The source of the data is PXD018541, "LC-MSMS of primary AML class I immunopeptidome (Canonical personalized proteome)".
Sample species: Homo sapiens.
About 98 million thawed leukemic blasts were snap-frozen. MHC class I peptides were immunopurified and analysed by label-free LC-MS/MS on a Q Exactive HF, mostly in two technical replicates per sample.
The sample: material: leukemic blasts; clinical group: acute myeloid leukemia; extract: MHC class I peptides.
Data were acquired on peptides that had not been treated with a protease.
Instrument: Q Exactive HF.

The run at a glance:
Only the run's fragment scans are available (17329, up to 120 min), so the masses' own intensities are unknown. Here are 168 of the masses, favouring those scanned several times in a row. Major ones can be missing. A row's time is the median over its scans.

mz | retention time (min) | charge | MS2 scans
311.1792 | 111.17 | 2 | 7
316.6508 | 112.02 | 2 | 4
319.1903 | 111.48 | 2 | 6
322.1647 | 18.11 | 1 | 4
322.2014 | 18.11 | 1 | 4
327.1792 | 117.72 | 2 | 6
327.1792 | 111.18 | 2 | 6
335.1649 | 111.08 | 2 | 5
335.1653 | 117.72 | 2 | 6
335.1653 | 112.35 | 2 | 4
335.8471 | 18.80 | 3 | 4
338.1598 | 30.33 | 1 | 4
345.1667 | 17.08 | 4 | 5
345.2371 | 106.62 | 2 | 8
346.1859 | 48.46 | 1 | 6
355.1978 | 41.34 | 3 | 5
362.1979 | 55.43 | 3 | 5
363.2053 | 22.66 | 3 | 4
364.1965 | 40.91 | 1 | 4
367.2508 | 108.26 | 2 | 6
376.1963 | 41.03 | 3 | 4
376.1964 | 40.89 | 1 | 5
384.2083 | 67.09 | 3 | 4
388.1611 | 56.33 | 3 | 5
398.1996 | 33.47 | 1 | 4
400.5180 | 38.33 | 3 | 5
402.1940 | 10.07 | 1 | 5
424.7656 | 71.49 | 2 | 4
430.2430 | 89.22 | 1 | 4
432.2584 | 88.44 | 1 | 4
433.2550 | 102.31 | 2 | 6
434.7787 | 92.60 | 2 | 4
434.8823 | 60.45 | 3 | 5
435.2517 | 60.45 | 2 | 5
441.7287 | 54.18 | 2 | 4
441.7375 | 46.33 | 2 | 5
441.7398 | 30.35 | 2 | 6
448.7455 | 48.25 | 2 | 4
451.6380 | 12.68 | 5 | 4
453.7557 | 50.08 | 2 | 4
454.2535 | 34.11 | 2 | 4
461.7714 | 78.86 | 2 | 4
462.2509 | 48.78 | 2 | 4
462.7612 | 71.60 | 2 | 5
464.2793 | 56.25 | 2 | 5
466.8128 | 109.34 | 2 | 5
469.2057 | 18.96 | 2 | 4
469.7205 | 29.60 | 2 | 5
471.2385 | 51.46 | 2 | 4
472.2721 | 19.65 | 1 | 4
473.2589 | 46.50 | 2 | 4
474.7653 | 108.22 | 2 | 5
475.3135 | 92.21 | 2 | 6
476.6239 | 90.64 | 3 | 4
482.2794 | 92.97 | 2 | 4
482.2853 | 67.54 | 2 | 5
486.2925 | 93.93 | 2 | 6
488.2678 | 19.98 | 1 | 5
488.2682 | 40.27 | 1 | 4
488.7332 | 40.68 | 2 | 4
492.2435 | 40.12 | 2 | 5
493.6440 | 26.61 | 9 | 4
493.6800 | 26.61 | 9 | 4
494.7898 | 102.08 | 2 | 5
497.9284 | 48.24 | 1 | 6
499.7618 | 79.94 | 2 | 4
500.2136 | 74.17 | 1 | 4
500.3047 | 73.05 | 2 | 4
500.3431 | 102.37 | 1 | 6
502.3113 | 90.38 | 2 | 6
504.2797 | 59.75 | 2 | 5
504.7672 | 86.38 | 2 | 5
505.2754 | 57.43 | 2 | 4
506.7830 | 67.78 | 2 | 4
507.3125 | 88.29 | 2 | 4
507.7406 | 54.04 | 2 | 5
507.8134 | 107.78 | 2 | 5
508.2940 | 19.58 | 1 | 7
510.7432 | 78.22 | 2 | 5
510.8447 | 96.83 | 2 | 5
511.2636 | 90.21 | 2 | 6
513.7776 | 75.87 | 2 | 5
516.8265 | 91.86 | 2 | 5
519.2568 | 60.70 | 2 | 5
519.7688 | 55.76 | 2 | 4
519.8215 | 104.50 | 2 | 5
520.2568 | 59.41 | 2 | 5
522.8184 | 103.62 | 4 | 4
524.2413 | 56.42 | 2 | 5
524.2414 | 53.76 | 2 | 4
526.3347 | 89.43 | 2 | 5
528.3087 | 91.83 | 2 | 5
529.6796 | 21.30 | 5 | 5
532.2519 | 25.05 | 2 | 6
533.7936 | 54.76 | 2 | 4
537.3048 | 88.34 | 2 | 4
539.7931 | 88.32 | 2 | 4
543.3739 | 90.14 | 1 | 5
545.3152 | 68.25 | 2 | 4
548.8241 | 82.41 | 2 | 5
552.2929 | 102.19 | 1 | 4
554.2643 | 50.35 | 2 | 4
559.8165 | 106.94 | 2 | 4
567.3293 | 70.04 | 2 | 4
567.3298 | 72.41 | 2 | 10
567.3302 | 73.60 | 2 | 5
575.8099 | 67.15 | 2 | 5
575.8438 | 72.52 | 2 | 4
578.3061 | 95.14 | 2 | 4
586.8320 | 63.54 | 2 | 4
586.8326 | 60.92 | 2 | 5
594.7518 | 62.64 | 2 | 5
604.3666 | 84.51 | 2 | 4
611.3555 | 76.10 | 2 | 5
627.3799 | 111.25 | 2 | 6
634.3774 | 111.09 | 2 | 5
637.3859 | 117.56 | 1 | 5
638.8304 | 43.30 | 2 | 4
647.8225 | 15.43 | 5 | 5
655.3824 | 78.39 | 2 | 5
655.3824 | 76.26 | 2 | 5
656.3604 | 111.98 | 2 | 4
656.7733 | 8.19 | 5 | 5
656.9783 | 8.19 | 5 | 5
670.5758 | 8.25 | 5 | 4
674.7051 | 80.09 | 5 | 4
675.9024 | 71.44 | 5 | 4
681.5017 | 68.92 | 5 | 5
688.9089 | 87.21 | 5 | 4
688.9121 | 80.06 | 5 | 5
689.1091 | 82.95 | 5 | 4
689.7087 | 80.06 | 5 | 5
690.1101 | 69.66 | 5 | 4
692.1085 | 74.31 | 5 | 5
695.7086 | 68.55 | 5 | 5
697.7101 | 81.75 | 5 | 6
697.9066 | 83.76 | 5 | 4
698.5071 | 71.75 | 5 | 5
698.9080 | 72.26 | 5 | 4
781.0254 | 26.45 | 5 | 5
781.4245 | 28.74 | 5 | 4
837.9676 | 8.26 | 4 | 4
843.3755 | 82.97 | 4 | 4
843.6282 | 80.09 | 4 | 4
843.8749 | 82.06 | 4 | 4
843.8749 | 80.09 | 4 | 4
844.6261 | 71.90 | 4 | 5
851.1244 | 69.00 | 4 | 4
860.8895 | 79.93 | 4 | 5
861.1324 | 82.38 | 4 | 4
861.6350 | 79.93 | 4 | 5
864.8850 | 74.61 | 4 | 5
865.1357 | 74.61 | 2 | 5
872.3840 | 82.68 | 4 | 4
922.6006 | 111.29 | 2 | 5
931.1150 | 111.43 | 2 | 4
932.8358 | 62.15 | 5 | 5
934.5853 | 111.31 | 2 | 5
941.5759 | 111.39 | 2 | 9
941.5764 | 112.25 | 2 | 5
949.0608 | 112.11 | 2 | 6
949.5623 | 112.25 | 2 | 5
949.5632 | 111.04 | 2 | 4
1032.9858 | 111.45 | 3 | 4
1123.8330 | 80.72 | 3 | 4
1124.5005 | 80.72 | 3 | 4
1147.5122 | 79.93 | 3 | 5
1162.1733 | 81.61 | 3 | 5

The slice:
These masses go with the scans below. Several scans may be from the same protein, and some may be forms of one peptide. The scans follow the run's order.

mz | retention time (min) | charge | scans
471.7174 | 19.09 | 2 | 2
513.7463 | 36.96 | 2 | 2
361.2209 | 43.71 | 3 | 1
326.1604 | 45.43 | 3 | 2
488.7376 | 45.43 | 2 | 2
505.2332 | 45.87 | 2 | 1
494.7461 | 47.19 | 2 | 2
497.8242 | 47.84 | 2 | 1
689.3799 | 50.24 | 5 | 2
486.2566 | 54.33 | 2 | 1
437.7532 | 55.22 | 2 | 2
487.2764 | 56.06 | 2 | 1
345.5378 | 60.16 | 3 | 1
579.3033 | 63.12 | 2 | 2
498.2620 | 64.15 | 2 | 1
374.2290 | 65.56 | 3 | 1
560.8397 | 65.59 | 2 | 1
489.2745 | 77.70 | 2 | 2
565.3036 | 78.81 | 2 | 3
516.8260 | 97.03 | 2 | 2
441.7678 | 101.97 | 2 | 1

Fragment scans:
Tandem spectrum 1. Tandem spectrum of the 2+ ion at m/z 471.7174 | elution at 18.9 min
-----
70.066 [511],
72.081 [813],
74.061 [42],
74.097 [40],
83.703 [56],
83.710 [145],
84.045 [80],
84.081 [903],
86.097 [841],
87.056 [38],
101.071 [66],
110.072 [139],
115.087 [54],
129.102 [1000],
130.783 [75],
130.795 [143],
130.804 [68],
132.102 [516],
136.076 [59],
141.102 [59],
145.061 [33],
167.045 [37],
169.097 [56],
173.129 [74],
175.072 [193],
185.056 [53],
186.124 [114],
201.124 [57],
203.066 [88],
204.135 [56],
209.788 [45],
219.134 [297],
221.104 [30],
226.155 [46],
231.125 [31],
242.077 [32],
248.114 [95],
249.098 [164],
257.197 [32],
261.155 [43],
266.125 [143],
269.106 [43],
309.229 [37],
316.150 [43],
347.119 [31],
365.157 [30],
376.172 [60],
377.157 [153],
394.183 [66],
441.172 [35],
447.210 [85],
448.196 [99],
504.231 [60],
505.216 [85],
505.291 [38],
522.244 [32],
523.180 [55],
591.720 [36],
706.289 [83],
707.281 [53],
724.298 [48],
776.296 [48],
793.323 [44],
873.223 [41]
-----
Identified fragments:
y_1: 132.102
y_2: 219.134
b_2: 266.125
b_3: 394.183
b_5: 522.244
b_7: 724.298
y_2-H2O: 201.124
y_3-H2O: 316.150
b_2-H2O: 248.114
b_2-NH3: 249.098
b_3-H2O: 376.172
b_3-NH3: 377.157
b_4-H2O: 447.210
b_4-NH3: 448.196
b_5-H2O: 504.231
b_5-NH3: 505.216
b_7-H2O: 706.289
b_7-NH3: 707.281
b_8-H2O: 793.323
a_1: 101.071
internal GSDS: 347.119
Imm-Q-NH3: 84.045
Imm-L/I: 86.097
Imm-H: 110.072
Peptide: QHQAGSDSL - very strong
From: CCR4-NOT transcription complex subunit 8 (CNOT8, Q9UFF9) (or a close relative)

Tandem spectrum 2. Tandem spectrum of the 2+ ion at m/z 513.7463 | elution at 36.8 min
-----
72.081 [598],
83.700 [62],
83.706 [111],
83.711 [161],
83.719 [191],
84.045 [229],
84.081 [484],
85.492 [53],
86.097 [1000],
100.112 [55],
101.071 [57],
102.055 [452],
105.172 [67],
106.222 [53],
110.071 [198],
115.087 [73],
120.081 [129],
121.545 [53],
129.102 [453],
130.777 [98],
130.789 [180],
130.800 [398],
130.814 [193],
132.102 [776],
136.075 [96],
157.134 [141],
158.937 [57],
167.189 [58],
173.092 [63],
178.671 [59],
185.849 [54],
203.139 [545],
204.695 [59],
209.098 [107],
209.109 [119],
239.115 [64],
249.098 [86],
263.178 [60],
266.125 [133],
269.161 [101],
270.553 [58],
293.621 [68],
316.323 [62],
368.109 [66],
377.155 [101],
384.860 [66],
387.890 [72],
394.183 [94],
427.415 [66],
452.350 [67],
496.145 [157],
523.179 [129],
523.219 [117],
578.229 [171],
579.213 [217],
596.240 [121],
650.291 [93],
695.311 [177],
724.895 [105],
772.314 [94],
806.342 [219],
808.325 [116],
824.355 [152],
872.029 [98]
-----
Identified fragments:
y_1: 132.102
y_2: 203.139
b_2: 266.125
b_3: 394.183
b_5: 596.240
b_6: 695.311
b_7: 824.355
b_2-NH3: 249.098
b_3-NH3: 377.155
b_5-H2O: 578.229
b_5-NH3: 579.213
b_7-H2O: 806.342
a_1: 101.071
Imm-V: 72.081
Imm-E-H2O: 84.045
Imm-L/I: 86.097
Imm-E: 102.055
Imm-H: 110.071
Peptide: QHQSDVEAL - very strong
From: TRIO and F-actin-binding protein (TRIOBP, Q9H2D6)

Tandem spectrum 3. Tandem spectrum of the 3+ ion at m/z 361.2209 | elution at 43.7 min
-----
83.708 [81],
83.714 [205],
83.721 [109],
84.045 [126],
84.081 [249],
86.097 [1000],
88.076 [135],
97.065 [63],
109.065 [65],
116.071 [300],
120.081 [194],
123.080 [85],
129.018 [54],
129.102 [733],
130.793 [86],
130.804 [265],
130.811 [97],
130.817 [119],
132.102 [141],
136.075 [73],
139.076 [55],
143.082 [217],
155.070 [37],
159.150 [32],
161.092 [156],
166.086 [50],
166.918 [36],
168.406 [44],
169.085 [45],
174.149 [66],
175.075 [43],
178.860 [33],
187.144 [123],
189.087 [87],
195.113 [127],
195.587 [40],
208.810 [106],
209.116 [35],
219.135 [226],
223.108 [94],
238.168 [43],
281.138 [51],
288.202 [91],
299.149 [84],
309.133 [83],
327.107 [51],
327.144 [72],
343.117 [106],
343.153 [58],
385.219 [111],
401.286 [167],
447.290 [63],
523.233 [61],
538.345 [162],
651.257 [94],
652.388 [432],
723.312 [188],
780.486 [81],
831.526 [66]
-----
Identified fragments:
y_1: 132.102
y_2: 288.202
y_3: 401.286
y_4: 538.345
y_5: 652.388
y_6: 780.486
y_7(2+): 447.290
b_2: 189.087
a_2: 161.092
Imm-K-NH3: 84.081
Imm-L/I: 86.097
Peptide: STLKNHLRL - very strong
From: Zinc finger and BTB domain-containing protein 40 (ZBTB40, Q9NUA8)

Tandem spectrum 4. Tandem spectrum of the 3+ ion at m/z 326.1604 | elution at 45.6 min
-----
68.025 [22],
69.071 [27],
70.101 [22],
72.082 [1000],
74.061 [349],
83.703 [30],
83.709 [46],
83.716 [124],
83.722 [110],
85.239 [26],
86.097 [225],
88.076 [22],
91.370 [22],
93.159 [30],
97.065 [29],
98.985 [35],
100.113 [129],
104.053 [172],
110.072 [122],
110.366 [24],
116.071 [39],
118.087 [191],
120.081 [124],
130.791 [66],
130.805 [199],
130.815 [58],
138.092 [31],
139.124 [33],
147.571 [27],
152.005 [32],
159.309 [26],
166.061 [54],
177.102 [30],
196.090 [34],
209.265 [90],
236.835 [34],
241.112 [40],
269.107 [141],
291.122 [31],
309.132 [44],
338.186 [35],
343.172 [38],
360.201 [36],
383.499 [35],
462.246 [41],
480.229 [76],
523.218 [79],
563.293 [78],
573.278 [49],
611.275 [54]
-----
Identified fragments:
y_1: 118.087
b_2: 269.107
b_5: 611.275
a_2: 241.112
internal ARD: 343.172
internal HARD: 480.229
Imm-V: 72.082
Imm-T: 74.061
Imm-M: 104.053
Imm-H: 110.072
Imm-F: 120.081
Peptide: MHARDFTV - moderate
From: Eukaryotic initiation factor 4A-I (EIF4A1, P60842) (or a close relative), if the peptide is right

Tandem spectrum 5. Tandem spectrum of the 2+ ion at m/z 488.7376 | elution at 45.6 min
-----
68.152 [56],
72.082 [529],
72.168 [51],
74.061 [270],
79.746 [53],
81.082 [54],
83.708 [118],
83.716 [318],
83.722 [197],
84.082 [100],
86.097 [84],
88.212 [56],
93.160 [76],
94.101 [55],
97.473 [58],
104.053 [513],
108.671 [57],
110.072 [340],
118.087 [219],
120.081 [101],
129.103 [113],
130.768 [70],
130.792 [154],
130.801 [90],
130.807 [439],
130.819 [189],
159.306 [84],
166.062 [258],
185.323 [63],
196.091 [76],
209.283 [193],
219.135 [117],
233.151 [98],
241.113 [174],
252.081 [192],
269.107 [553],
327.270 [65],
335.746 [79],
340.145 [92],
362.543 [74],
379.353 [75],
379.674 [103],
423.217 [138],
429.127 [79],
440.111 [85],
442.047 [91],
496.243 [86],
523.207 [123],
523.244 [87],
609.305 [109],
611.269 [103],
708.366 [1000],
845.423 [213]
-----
Identified fragments:
y_1: 118.087
y_2: 219.135
y_6: 708.366
y_7: 845.423
y_7(2+): 423.217
b_2: 269.107
b_3: 340.145
b_4: 496.243
b_5: 611.269
b_6(2+): 379.674
a_2: 241.113
Imm-V: 72.082
Imm-T: 74.061
Imm-M: 104.053
Imm-H: 110.072
Imm-F: 120.081
Peptide: MHARDFTV - very strong
From: Eukaryotic initiation factor 4A-I (EIF4A1, P60842) (or a close relative)

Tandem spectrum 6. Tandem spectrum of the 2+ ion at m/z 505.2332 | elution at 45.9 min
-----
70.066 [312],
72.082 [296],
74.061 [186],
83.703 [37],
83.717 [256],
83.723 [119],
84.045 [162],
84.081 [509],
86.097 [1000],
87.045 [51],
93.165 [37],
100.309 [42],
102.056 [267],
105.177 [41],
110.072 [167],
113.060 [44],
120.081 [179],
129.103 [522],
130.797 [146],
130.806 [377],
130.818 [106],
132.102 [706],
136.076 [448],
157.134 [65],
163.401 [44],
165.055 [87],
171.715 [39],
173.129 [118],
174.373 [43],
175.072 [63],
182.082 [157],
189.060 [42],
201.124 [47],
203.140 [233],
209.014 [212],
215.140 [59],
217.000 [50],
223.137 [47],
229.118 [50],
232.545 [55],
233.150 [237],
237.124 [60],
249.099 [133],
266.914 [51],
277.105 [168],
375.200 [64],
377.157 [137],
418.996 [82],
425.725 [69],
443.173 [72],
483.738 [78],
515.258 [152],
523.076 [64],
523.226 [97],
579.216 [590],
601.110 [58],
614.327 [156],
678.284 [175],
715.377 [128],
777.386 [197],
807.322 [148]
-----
Against scan 2, the neutral mass is about 17.03 Da lighter. The peaks in common include that scan's y_1 and y_2. Shifted by that mass: scan 2's b_2 to 249.099, b_3 to 377.157, b_5 to 579.216, b_6 to 678.284, b_7 to 807.322.
Identified fragments:
y_1: 132.102
y_2: 203.140
b_2: 249.099
b_3: 377.157
b_5: 579.216
b_6: 678.284
b_7: 807.322
a_1: 84.045
Imm-V: 72.082
Imm-L/I: 86.097
Imm-E: 102.056
Imm-H: 110.072
Peptide: (pyro)-QHQSDVEAL - very strong
From: TRIO and F-actin-binding protein (TRIOBP, Q9H2D6)

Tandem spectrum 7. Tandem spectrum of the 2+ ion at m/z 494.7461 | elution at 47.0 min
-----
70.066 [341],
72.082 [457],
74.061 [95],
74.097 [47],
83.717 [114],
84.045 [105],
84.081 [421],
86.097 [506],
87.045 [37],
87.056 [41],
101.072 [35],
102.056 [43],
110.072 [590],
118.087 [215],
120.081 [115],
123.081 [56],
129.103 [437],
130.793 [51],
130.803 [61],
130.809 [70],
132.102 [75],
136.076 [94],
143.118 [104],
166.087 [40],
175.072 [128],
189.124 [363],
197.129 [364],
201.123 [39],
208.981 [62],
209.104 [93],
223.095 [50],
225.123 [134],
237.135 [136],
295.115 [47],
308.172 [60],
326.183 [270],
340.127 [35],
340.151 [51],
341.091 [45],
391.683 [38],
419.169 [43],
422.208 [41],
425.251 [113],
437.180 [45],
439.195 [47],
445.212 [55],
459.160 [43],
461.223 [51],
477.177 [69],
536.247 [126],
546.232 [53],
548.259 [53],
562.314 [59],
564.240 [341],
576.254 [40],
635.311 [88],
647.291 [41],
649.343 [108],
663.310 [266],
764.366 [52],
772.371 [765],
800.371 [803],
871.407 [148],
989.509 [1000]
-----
Identified fragments:
y_1: 118.087
y_2: 189.124
y_3: 326.183
y_4: 425.251
y_5: 562.314
y_6: 649.343
y_7: 764.366
b_2: 225.123
b_3: 340.151
b_5: 564.240
b_6: 663.310
b_7: 800.371
b_8: 871.407
y_3-H2O: 308.172
b_5-H2O: 546.232
b_7-H2O(2+): 391.683
a_1: 84.045
a_2: 197.129
a_5: 536.247
a_6: 635.311
a_7: 772.371
internal HA: 209.104
internal HV: 237.135
internal DSH: 340.127
internal DSHV: 439.195
internal SHVH: 461.223
Imm-V: 72.082
Imm-L/I: 86.097
Imm-Q: 101.072
Imm-H: 110.072
Peptide: (pyro)-QLDSHVHAV - very strong
From: SNARE-associated protein Snapin (SNAPIN, O95295)

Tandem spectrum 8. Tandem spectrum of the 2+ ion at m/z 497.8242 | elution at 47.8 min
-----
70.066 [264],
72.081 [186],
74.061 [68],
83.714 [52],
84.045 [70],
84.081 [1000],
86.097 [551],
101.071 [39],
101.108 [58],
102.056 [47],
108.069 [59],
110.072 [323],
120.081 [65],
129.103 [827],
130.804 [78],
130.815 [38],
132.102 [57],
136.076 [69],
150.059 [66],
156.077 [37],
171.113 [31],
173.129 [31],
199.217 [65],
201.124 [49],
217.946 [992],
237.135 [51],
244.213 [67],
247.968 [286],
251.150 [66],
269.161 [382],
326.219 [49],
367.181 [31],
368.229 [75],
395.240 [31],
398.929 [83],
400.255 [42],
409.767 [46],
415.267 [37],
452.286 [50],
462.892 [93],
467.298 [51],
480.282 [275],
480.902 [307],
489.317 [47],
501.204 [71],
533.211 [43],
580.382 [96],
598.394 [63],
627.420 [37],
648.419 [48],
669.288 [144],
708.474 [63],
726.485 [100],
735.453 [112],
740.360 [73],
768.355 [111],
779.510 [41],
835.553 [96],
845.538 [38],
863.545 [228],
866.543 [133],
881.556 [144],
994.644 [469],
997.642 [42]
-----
Identified fragments:
y_1: 132.102
y_2: 269.161
y_3: 368.229
y_4: 467.298
y_5: 580.382
y_6: 708.474
y_7: 779.510
y_8: 866.543
b_4: 415.267
b_6: 627.420
b_7: 726.485
b_8: 863.545
y_2-H2O: 251.150
b_8-H2O: 845.538
a_1: 101.108
a_8: 835.553
p: 994.644
internal SAKI: 400.255
Imm-V: 72.081
Imm-K-NH3: 84.081
Imm-L/I: 86.097
Imm-H: 110.072
Peptide: KSAKIVVHL - very strong
From: Vacuolar protein-sorting-associated protein 36 (VPS36, Q86VN1)

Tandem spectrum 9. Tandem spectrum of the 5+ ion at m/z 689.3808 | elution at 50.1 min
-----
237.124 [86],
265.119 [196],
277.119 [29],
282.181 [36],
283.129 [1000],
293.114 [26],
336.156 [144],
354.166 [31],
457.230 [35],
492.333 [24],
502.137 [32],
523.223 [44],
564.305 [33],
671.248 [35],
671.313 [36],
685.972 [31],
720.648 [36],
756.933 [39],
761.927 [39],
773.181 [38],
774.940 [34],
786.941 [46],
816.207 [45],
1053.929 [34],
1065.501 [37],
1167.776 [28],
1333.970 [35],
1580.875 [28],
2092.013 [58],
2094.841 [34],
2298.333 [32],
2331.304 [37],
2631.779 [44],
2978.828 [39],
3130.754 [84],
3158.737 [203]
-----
Identified fragments: -
Peptide: none found

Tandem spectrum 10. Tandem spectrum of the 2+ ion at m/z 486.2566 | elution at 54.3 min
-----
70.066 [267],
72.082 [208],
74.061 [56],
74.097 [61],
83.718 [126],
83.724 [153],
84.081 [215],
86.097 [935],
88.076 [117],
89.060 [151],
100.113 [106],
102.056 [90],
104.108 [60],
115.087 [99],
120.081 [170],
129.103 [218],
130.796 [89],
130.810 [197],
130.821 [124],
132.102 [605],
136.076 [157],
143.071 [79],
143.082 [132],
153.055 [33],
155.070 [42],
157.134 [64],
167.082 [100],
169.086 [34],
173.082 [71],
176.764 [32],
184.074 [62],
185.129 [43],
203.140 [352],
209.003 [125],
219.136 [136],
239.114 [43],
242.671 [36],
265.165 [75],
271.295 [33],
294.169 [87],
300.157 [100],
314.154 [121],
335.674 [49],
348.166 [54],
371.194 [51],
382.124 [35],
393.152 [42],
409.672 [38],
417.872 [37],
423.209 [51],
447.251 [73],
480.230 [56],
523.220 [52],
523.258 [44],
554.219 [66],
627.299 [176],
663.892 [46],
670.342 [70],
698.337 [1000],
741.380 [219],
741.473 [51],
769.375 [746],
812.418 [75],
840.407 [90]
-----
Identified fragments:
y_1: 132.102
y_2: 203.140
b_2: 294.169
b_3: 423.209
b_4: 480.230
b_5: 627.299
b_5(2+): 314.154
b_6: 698.337
b_7: 769.375
b_8: 840.407
y_2-H2O: 185.129
a_6: 670.342
a_7: 741.380
a_8: 812.418
internal AA-CO: 115.087
internal AA: 143.082
Imm-L/I: 86.097
Imm-E: 102.056
Imm-F: 120.081
Peptide: RHEGFAAAL - very strong
From: Large ribosomal subunit protein bL20m (MRPL20, Q9BYC9)

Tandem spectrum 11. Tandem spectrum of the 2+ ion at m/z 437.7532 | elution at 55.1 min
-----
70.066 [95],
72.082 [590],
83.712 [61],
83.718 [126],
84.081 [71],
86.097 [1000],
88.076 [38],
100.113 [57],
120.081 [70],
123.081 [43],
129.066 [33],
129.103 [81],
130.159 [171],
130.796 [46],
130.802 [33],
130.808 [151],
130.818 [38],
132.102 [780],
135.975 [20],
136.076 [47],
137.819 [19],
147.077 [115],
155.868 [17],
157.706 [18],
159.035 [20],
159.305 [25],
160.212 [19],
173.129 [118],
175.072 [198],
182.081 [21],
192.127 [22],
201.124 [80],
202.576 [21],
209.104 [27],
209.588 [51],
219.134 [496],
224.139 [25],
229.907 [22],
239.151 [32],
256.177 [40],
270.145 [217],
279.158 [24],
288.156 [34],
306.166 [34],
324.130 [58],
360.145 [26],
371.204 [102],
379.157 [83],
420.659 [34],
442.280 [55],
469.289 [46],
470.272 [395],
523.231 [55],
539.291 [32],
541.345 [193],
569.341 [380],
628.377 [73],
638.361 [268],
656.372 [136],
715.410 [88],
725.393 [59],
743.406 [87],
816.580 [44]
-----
Identified fragments:
y_1: 132.102
y_2: 219.134
y_3: 306.166
b_2: 256.177
b_3: 371.204
b_4: 470.272
b_5: 569.341
b_6: 656.372
b_7: 743.406
y_2-H2O: 201.124
y_3-H2O: 288.156
b_2-NH3: 239.151
b_6-H2O: 638.361
b_7-H2O: 725.393
a_4: 442.280
a_5: 541.345
a_6: 628.377
a_7: 715.410
internal SS-CO: 147.077
internal SS: 175.072
Imm-V: 72.082
Imm-L/I: 86.097
Peptide: VRDVVSSL - very strong
From: Suppressor of SWI4 1 homolog (PPAN, Q9NQ55)

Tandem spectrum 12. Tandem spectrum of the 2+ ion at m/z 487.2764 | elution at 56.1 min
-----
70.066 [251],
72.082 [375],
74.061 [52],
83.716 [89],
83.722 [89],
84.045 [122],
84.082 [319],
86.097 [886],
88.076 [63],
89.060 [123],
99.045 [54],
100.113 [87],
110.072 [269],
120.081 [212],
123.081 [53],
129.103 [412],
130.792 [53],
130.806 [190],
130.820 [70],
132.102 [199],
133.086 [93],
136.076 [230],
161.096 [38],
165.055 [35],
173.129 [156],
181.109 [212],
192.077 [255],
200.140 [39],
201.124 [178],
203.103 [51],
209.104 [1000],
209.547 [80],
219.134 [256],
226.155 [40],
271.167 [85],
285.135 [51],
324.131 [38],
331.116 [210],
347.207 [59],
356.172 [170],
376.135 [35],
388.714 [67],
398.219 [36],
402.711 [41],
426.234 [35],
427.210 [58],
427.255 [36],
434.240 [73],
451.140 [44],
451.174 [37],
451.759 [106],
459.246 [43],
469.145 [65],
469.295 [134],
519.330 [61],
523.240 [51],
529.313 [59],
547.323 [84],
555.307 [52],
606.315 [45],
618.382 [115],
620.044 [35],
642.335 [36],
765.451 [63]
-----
Identified fragments:
y_1: 132.102
y_2: 219.134
y_6: 618.382
y_7: 765.451
y_8(2+): 451.759
b_2: 209.104
b_3: 356.172
b_4: 427.210
b_5: 555.307
b_6: 642.335
y_2-H2O: 201.124
a_2: 181.109
internal AK: 200.140
internal HF: 285.135
internal FAK: 347.207
internal FAKS: 434.240
Imm-K-NH3: 84.082
Imm-L/I: 86.097
Imm-H: 110.072
Imm-F: 120.081
Peptide: AHFAKSISL - very strong
From: Ribosomal biogenesis factor (RBIS, Q8N0T1)

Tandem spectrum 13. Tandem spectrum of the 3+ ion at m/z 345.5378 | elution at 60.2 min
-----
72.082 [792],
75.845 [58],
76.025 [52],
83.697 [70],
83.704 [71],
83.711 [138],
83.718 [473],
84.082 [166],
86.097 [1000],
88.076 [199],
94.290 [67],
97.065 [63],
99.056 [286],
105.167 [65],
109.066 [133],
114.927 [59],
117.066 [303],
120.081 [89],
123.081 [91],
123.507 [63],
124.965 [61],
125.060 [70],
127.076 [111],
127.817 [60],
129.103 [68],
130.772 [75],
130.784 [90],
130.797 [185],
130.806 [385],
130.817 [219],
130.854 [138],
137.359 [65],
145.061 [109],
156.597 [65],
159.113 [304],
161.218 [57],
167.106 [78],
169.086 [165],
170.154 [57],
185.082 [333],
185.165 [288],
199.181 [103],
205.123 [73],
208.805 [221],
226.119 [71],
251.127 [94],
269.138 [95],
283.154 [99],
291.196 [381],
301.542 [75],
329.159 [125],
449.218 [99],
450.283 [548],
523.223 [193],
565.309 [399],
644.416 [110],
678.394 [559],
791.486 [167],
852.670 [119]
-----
Identified fragments:
y_3: 450.283
y_4: 565.309
y_5: 678.394
y_6: 791.486
b_2: 145.061
b_3-H2O: 226.119
a_2: 117.066
Imm-V: 72.082
Imm-K-NH3: 84.082
Imm-L/I: 86.097
Imm-F: 120.081
Peptide: GSVLLDKRF - very strong
From: Cytoplasmic FMR1-interacting protein 2 (CYFIP2, Q96F07)

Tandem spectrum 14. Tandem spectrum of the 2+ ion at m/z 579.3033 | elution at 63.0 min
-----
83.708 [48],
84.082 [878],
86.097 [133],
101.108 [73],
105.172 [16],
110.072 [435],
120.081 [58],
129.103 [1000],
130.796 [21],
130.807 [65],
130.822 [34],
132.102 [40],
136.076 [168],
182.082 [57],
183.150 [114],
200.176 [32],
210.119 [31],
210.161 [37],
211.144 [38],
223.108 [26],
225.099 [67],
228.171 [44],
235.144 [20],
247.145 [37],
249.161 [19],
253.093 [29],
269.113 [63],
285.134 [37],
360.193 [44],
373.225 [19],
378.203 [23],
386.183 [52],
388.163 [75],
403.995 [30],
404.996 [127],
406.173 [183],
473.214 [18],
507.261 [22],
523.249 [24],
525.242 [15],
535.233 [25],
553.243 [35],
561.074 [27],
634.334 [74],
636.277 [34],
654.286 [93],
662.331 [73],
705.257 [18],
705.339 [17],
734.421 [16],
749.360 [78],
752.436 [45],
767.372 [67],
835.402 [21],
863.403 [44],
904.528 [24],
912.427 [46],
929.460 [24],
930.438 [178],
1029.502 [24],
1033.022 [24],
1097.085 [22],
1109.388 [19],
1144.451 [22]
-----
Identified fragments:
y_1: 182.082
y_2: 269.113
y_3: 406.173
y_4: 553.243
y_5: 654.286
y_6: 767.372
y_7: 930.438
y_8: 1029.502
b_2: 228.171
b_6: 752.436
y_3-H2O: 388.163
y_4-H2O: 535.233
y_5-H2O: 636.277
y_6-H2O: 749.360
y_7-H2O: 912.427
b_2-H2O: 210.161
b_2-NH3: 211.144
b_3-H2O: 373.225
b_6-H2O: 734.421
a_1: 101.108
a_2: 200.176
internal YIT-H2O: 360.193
internal YIT: 378.203
internal TFH: 386.183
internal TFHS: 473.214
Imm-K-NH3: 84.082
Imm-L/I: 86.097
Imm-H: 110.072
Imm-F: 120.081
Imm-Y: 136.076
Peptide: KVYITFHSY - very strong
From: Mast cell carboxypeptidase A (CPA3, P15088)

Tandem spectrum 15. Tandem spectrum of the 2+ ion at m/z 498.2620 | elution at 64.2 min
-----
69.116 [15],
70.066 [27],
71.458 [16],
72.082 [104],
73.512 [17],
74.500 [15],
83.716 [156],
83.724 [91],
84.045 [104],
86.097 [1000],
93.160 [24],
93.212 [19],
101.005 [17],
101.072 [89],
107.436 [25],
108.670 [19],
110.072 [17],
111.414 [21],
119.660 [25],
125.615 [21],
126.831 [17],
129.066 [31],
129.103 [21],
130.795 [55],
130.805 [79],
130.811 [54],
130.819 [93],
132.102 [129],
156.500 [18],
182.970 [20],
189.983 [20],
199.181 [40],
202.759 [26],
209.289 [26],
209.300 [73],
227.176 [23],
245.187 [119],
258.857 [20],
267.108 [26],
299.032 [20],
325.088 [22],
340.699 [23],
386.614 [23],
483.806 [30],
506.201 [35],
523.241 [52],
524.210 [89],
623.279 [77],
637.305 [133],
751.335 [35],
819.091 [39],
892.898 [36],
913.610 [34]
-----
Identified fragments:
y_1: 132.102
y_2: 245.187
b_2: 267.108
b_5: 524.210
b_6: 623.279
b_7: 751.335
y_2-H2O: 227.176
b_5-H2O: 506.201
internal GA: 129.066
Imm-V: 72.082
Imm-E-H2O: 84.045
Imm-L/I: 86.097
Imm-Q: 101.072
Imm-H: 110.072
Peptide: EHEGAVQLL - very strong
From: Peripheral-type benzodiazepine receptor-associated protein 1 (TSPOAP1, O95153)

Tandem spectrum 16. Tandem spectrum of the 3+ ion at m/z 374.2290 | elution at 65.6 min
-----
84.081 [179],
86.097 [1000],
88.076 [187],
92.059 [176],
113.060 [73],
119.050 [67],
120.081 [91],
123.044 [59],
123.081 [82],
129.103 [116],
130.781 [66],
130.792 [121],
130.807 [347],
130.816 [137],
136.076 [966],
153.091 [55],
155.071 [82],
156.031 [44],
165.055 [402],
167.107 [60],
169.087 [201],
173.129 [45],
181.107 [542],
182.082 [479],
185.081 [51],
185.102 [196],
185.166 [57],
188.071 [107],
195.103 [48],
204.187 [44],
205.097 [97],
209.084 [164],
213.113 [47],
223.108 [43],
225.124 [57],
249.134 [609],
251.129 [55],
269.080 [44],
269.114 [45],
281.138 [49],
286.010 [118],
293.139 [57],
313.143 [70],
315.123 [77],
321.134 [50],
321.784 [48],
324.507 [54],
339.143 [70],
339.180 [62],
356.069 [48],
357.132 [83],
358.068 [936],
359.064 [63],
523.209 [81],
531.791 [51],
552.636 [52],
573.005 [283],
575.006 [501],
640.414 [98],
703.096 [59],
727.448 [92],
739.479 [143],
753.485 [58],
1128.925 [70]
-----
Identified fragments:
y_1: 182.082
y_2: 269.114
b_5: 640.414
b_6: 739.479
Imm-K-NH3: 84.081
Imm-L/I: 86.097
Imm-Y: 136.076
Peptide: KIREIVLSY - very strong
From: CCR4-NOT transcription complex subunit 8 (CNOT8, Q9UFF9)

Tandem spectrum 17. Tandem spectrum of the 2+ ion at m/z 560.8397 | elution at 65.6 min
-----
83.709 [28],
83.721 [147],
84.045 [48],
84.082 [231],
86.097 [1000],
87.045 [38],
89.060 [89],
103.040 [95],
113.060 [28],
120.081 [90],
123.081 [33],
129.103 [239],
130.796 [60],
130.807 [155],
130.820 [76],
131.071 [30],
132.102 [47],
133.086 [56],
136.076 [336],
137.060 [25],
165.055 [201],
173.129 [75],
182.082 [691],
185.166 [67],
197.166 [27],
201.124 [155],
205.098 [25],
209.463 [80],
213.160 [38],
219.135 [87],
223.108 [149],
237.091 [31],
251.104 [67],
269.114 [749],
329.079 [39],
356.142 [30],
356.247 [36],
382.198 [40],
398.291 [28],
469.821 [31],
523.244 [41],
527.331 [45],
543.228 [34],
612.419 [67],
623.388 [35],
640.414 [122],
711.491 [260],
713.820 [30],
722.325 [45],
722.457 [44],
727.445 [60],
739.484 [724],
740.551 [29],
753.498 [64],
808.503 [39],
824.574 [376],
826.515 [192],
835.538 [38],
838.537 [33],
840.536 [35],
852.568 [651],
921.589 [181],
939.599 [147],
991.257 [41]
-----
The same neutral mass as scan 16, at another charge and at about the same time. The peaks in common include that scan's b_5, b_6, y_1 and y_2.
Identified fragments:
y_1: 182.082
y_2: 269.114
y_3: 382.198
b_3: 398.291
b_4: 527.331
b_5: 640.414
b_6: 739.484
b_7: 852.568
b_8: 939.599
y_2-H2O: 251.104
b_5-NH3: 623.388
b_6-NH3: 722.457
b_7-NH3: 835.538
b_8-H2O: 921.589
a_5: 612.419
a_6: 711.491
a_7: 824.574
internal LS-CO: 173.129
internal IV-CO: 185.166
internal LS: 201.124
internal IV: 213.160
Imm-E-H2O: 84.045
Imm-K-NH3: 84.082
Imm-L/I: 86.097
Imm-Y: 136.076
Peptide: KIREIVLSY - very strong
From: CCR4-NOT transcription complex subunit 8 (CNOT8, Q9UFF9)

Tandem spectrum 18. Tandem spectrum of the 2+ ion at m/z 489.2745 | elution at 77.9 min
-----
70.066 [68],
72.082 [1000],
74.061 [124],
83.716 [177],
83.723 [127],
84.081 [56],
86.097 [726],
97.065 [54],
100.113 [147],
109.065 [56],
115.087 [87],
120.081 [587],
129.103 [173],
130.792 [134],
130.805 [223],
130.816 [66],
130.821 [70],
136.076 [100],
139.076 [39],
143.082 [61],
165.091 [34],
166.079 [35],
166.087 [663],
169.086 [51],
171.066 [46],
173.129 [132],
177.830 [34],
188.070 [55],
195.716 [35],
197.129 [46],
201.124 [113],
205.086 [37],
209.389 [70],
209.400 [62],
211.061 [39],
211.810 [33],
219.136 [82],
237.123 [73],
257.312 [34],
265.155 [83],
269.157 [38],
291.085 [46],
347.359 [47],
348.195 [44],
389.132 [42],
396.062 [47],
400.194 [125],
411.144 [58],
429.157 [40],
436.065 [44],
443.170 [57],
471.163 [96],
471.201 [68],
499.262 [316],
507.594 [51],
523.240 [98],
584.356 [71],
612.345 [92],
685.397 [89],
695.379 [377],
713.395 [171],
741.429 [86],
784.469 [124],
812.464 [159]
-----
Identified fragments:
y_1: 166.087
y_2: 265.155
b_4: 400.194
b_5: 499.262
b_6: 612.345
b_7: 713.395
b_8: 812.464
y_3-H2O: 348.195
b_7-H2O: 695.379
a_6: 584.356
a_7: 685.397
a_8: 784.469
internal TV-CO: 173.129
internal TV: 201.124
Imm-V: 72.082
Imm-T: 74.061
Imm-L/I: 86.097
Imm-F: 120.081
Peptide: RAGDVITVF - very strong
From: Peripheral-type benzodiazepine receptor-associated protein 1 (TSPOAP1, O95153)

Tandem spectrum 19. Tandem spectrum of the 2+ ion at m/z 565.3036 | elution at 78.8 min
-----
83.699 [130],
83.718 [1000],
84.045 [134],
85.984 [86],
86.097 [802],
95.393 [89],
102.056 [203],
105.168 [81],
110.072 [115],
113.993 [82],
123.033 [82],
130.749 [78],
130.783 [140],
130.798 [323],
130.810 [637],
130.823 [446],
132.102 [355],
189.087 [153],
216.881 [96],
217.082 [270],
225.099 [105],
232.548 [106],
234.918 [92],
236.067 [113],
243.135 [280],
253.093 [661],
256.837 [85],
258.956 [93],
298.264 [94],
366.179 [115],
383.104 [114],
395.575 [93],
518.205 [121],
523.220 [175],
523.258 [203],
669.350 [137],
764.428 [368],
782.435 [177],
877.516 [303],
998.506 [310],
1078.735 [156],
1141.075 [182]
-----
Identified fragments:
y_1: 132.102
y_6: 764.428
y_7: 877.516
b_2: 253.093
b_3: 366.179
b_5: 669.350
b_6: 782.435
b_8: 998.506
y_2-H2O: 243.135
a_2: 225.099
Imm-E-H2O: 84.045
Imm-L/I: 86.097
Imm-E: 102.056
Imm-H: 110.072
Peptide: DHIRFISEL - very strong
From: Cytoplasmic FMR1-interacting protein 2 (CYFIP2, Q96F07)

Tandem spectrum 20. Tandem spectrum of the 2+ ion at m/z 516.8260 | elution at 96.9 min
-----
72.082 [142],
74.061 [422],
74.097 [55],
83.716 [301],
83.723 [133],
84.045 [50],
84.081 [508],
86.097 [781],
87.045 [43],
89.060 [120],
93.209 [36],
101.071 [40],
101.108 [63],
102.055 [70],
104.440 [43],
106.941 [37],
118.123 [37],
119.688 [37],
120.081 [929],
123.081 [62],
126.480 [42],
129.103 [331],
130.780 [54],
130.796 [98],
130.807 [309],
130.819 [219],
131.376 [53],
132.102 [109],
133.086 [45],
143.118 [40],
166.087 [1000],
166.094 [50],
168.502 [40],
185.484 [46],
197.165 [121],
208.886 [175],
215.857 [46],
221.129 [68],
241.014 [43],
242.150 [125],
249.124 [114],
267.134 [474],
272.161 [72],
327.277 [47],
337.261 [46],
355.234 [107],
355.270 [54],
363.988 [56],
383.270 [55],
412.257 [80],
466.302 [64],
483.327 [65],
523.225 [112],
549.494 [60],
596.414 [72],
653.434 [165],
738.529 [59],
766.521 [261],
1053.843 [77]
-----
Identified fragments:
y_1: 166.087
y_2: 267.134
b_3: 355.270
b_4: 483.327
b_5: 596.414
b_6: 653.434
b_7: 766.521
y_2-H2O: 249.124
b_3-H2O: 337.261
b_4-NH3: 466.302
a_1: 101.108
a_3: 327.277
internal IQ: 242.150
internal GLT: 272.161
internal IIQ: 355.234
internal IQLG: 412.257
Imm-T: 74.061
Imm-Q-NH3: 84.045
Imm-K-NH3: 84.081
Imm-L/I: 86.097
Imm-Q: 101.071
Imm-F: 120.081
Peptide: KIIQLGLTF - very strong
From: CCR4-NOT transcription complex subunit 8 (CNOT8, Q9UFF9) (or a close relative)

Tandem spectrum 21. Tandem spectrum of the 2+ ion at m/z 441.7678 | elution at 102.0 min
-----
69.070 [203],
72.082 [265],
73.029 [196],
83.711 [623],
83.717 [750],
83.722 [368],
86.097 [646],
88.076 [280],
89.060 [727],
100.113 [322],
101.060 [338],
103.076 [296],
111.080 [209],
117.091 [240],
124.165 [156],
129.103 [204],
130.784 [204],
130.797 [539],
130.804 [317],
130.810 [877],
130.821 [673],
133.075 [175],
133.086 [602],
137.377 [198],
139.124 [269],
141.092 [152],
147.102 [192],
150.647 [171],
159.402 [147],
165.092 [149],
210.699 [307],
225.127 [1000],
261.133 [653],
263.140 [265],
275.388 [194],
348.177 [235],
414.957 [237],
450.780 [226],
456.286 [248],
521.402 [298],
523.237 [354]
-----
Identified fragments: -
Peptide: no peptide assigned

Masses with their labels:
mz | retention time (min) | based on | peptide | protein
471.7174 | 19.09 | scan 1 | QHQAGSDSL | CNOT8 (or a close relative)
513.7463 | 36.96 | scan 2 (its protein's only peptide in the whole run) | QHQSDVEAL | TRIOBP (rests on one peptide)
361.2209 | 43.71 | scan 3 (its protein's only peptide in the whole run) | STLKNHLRL | ZBTB40 (rests on one peptide)
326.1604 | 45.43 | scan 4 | MHARDFTV (uncertain) | EIF4A1 (or a close relative), if the peptide is right
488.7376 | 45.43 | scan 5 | MHARDFTV | EIF4A1 (or a close relative)
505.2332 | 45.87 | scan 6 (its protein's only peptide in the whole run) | (pyro)-QHQSDVEAL | TRIOBP (rests on one peptide)
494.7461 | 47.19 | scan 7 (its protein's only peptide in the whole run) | (pyro)-QLDSHVHAV | SNAPIN (rests on one peptide)
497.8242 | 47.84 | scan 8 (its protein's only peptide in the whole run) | KSAKIVVHL | VPS36 (rests on one peptide)
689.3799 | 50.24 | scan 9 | unknown | -
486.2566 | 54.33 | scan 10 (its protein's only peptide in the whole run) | RHEGFAAAL | MRPL20 (rests on one peptide)
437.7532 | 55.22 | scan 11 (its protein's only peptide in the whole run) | VRDVVSSL | PPAN (rests on one peptide)
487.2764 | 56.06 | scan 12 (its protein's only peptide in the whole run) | AHFAKSISL | RBIS (rests on one peptide)
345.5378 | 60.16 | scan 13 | GSVLLDKRF | CYFIP2
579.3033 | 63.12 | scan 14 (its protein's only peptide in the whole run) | KVYITFHSY | CPA3 (rests on one peptide)
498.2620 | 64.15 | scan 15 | EHEGAVQLL | TSPOAP1
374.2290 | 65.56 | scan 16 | KIREIVLSY | CNOT8
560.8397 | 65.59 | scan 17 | KIREIVLSY | CNOT8
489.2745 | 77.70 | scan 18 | RAGDVITVF | TSPOAP1
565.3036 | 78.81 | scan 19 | DHIRFISEL | CYFIP2
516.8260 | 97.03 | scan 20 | KIIQLGLTF | CNOT8 (or a close relative)
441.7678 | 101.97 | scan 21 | unknown | -

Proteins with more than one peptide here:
- Scans 1, 16, 17 and 20: 3 peptides of CCR4-NOT transcription complex subunit 8 (CNOT8, Q9UFF9). These scans cover residues 26-34, 73-81 and 224-232 of its 292 residues. 2 of the peptides could also come from a close relative.
- Scans 13 and 19: 2 peptides of Cytoplasmic FMR1-interacting protein 2 (CYFIP2, Q96F07). These scans cover residues 355-363 and 743-751 of its 1278 residues.
- Scans 15 and 18: 2 peptides of Peripheral-type benzodiazepine receptor-associated protein 1 (TSPOAP1, O95153). These scans cover residues 482-490 and 1793-1801 of its 1857 residues.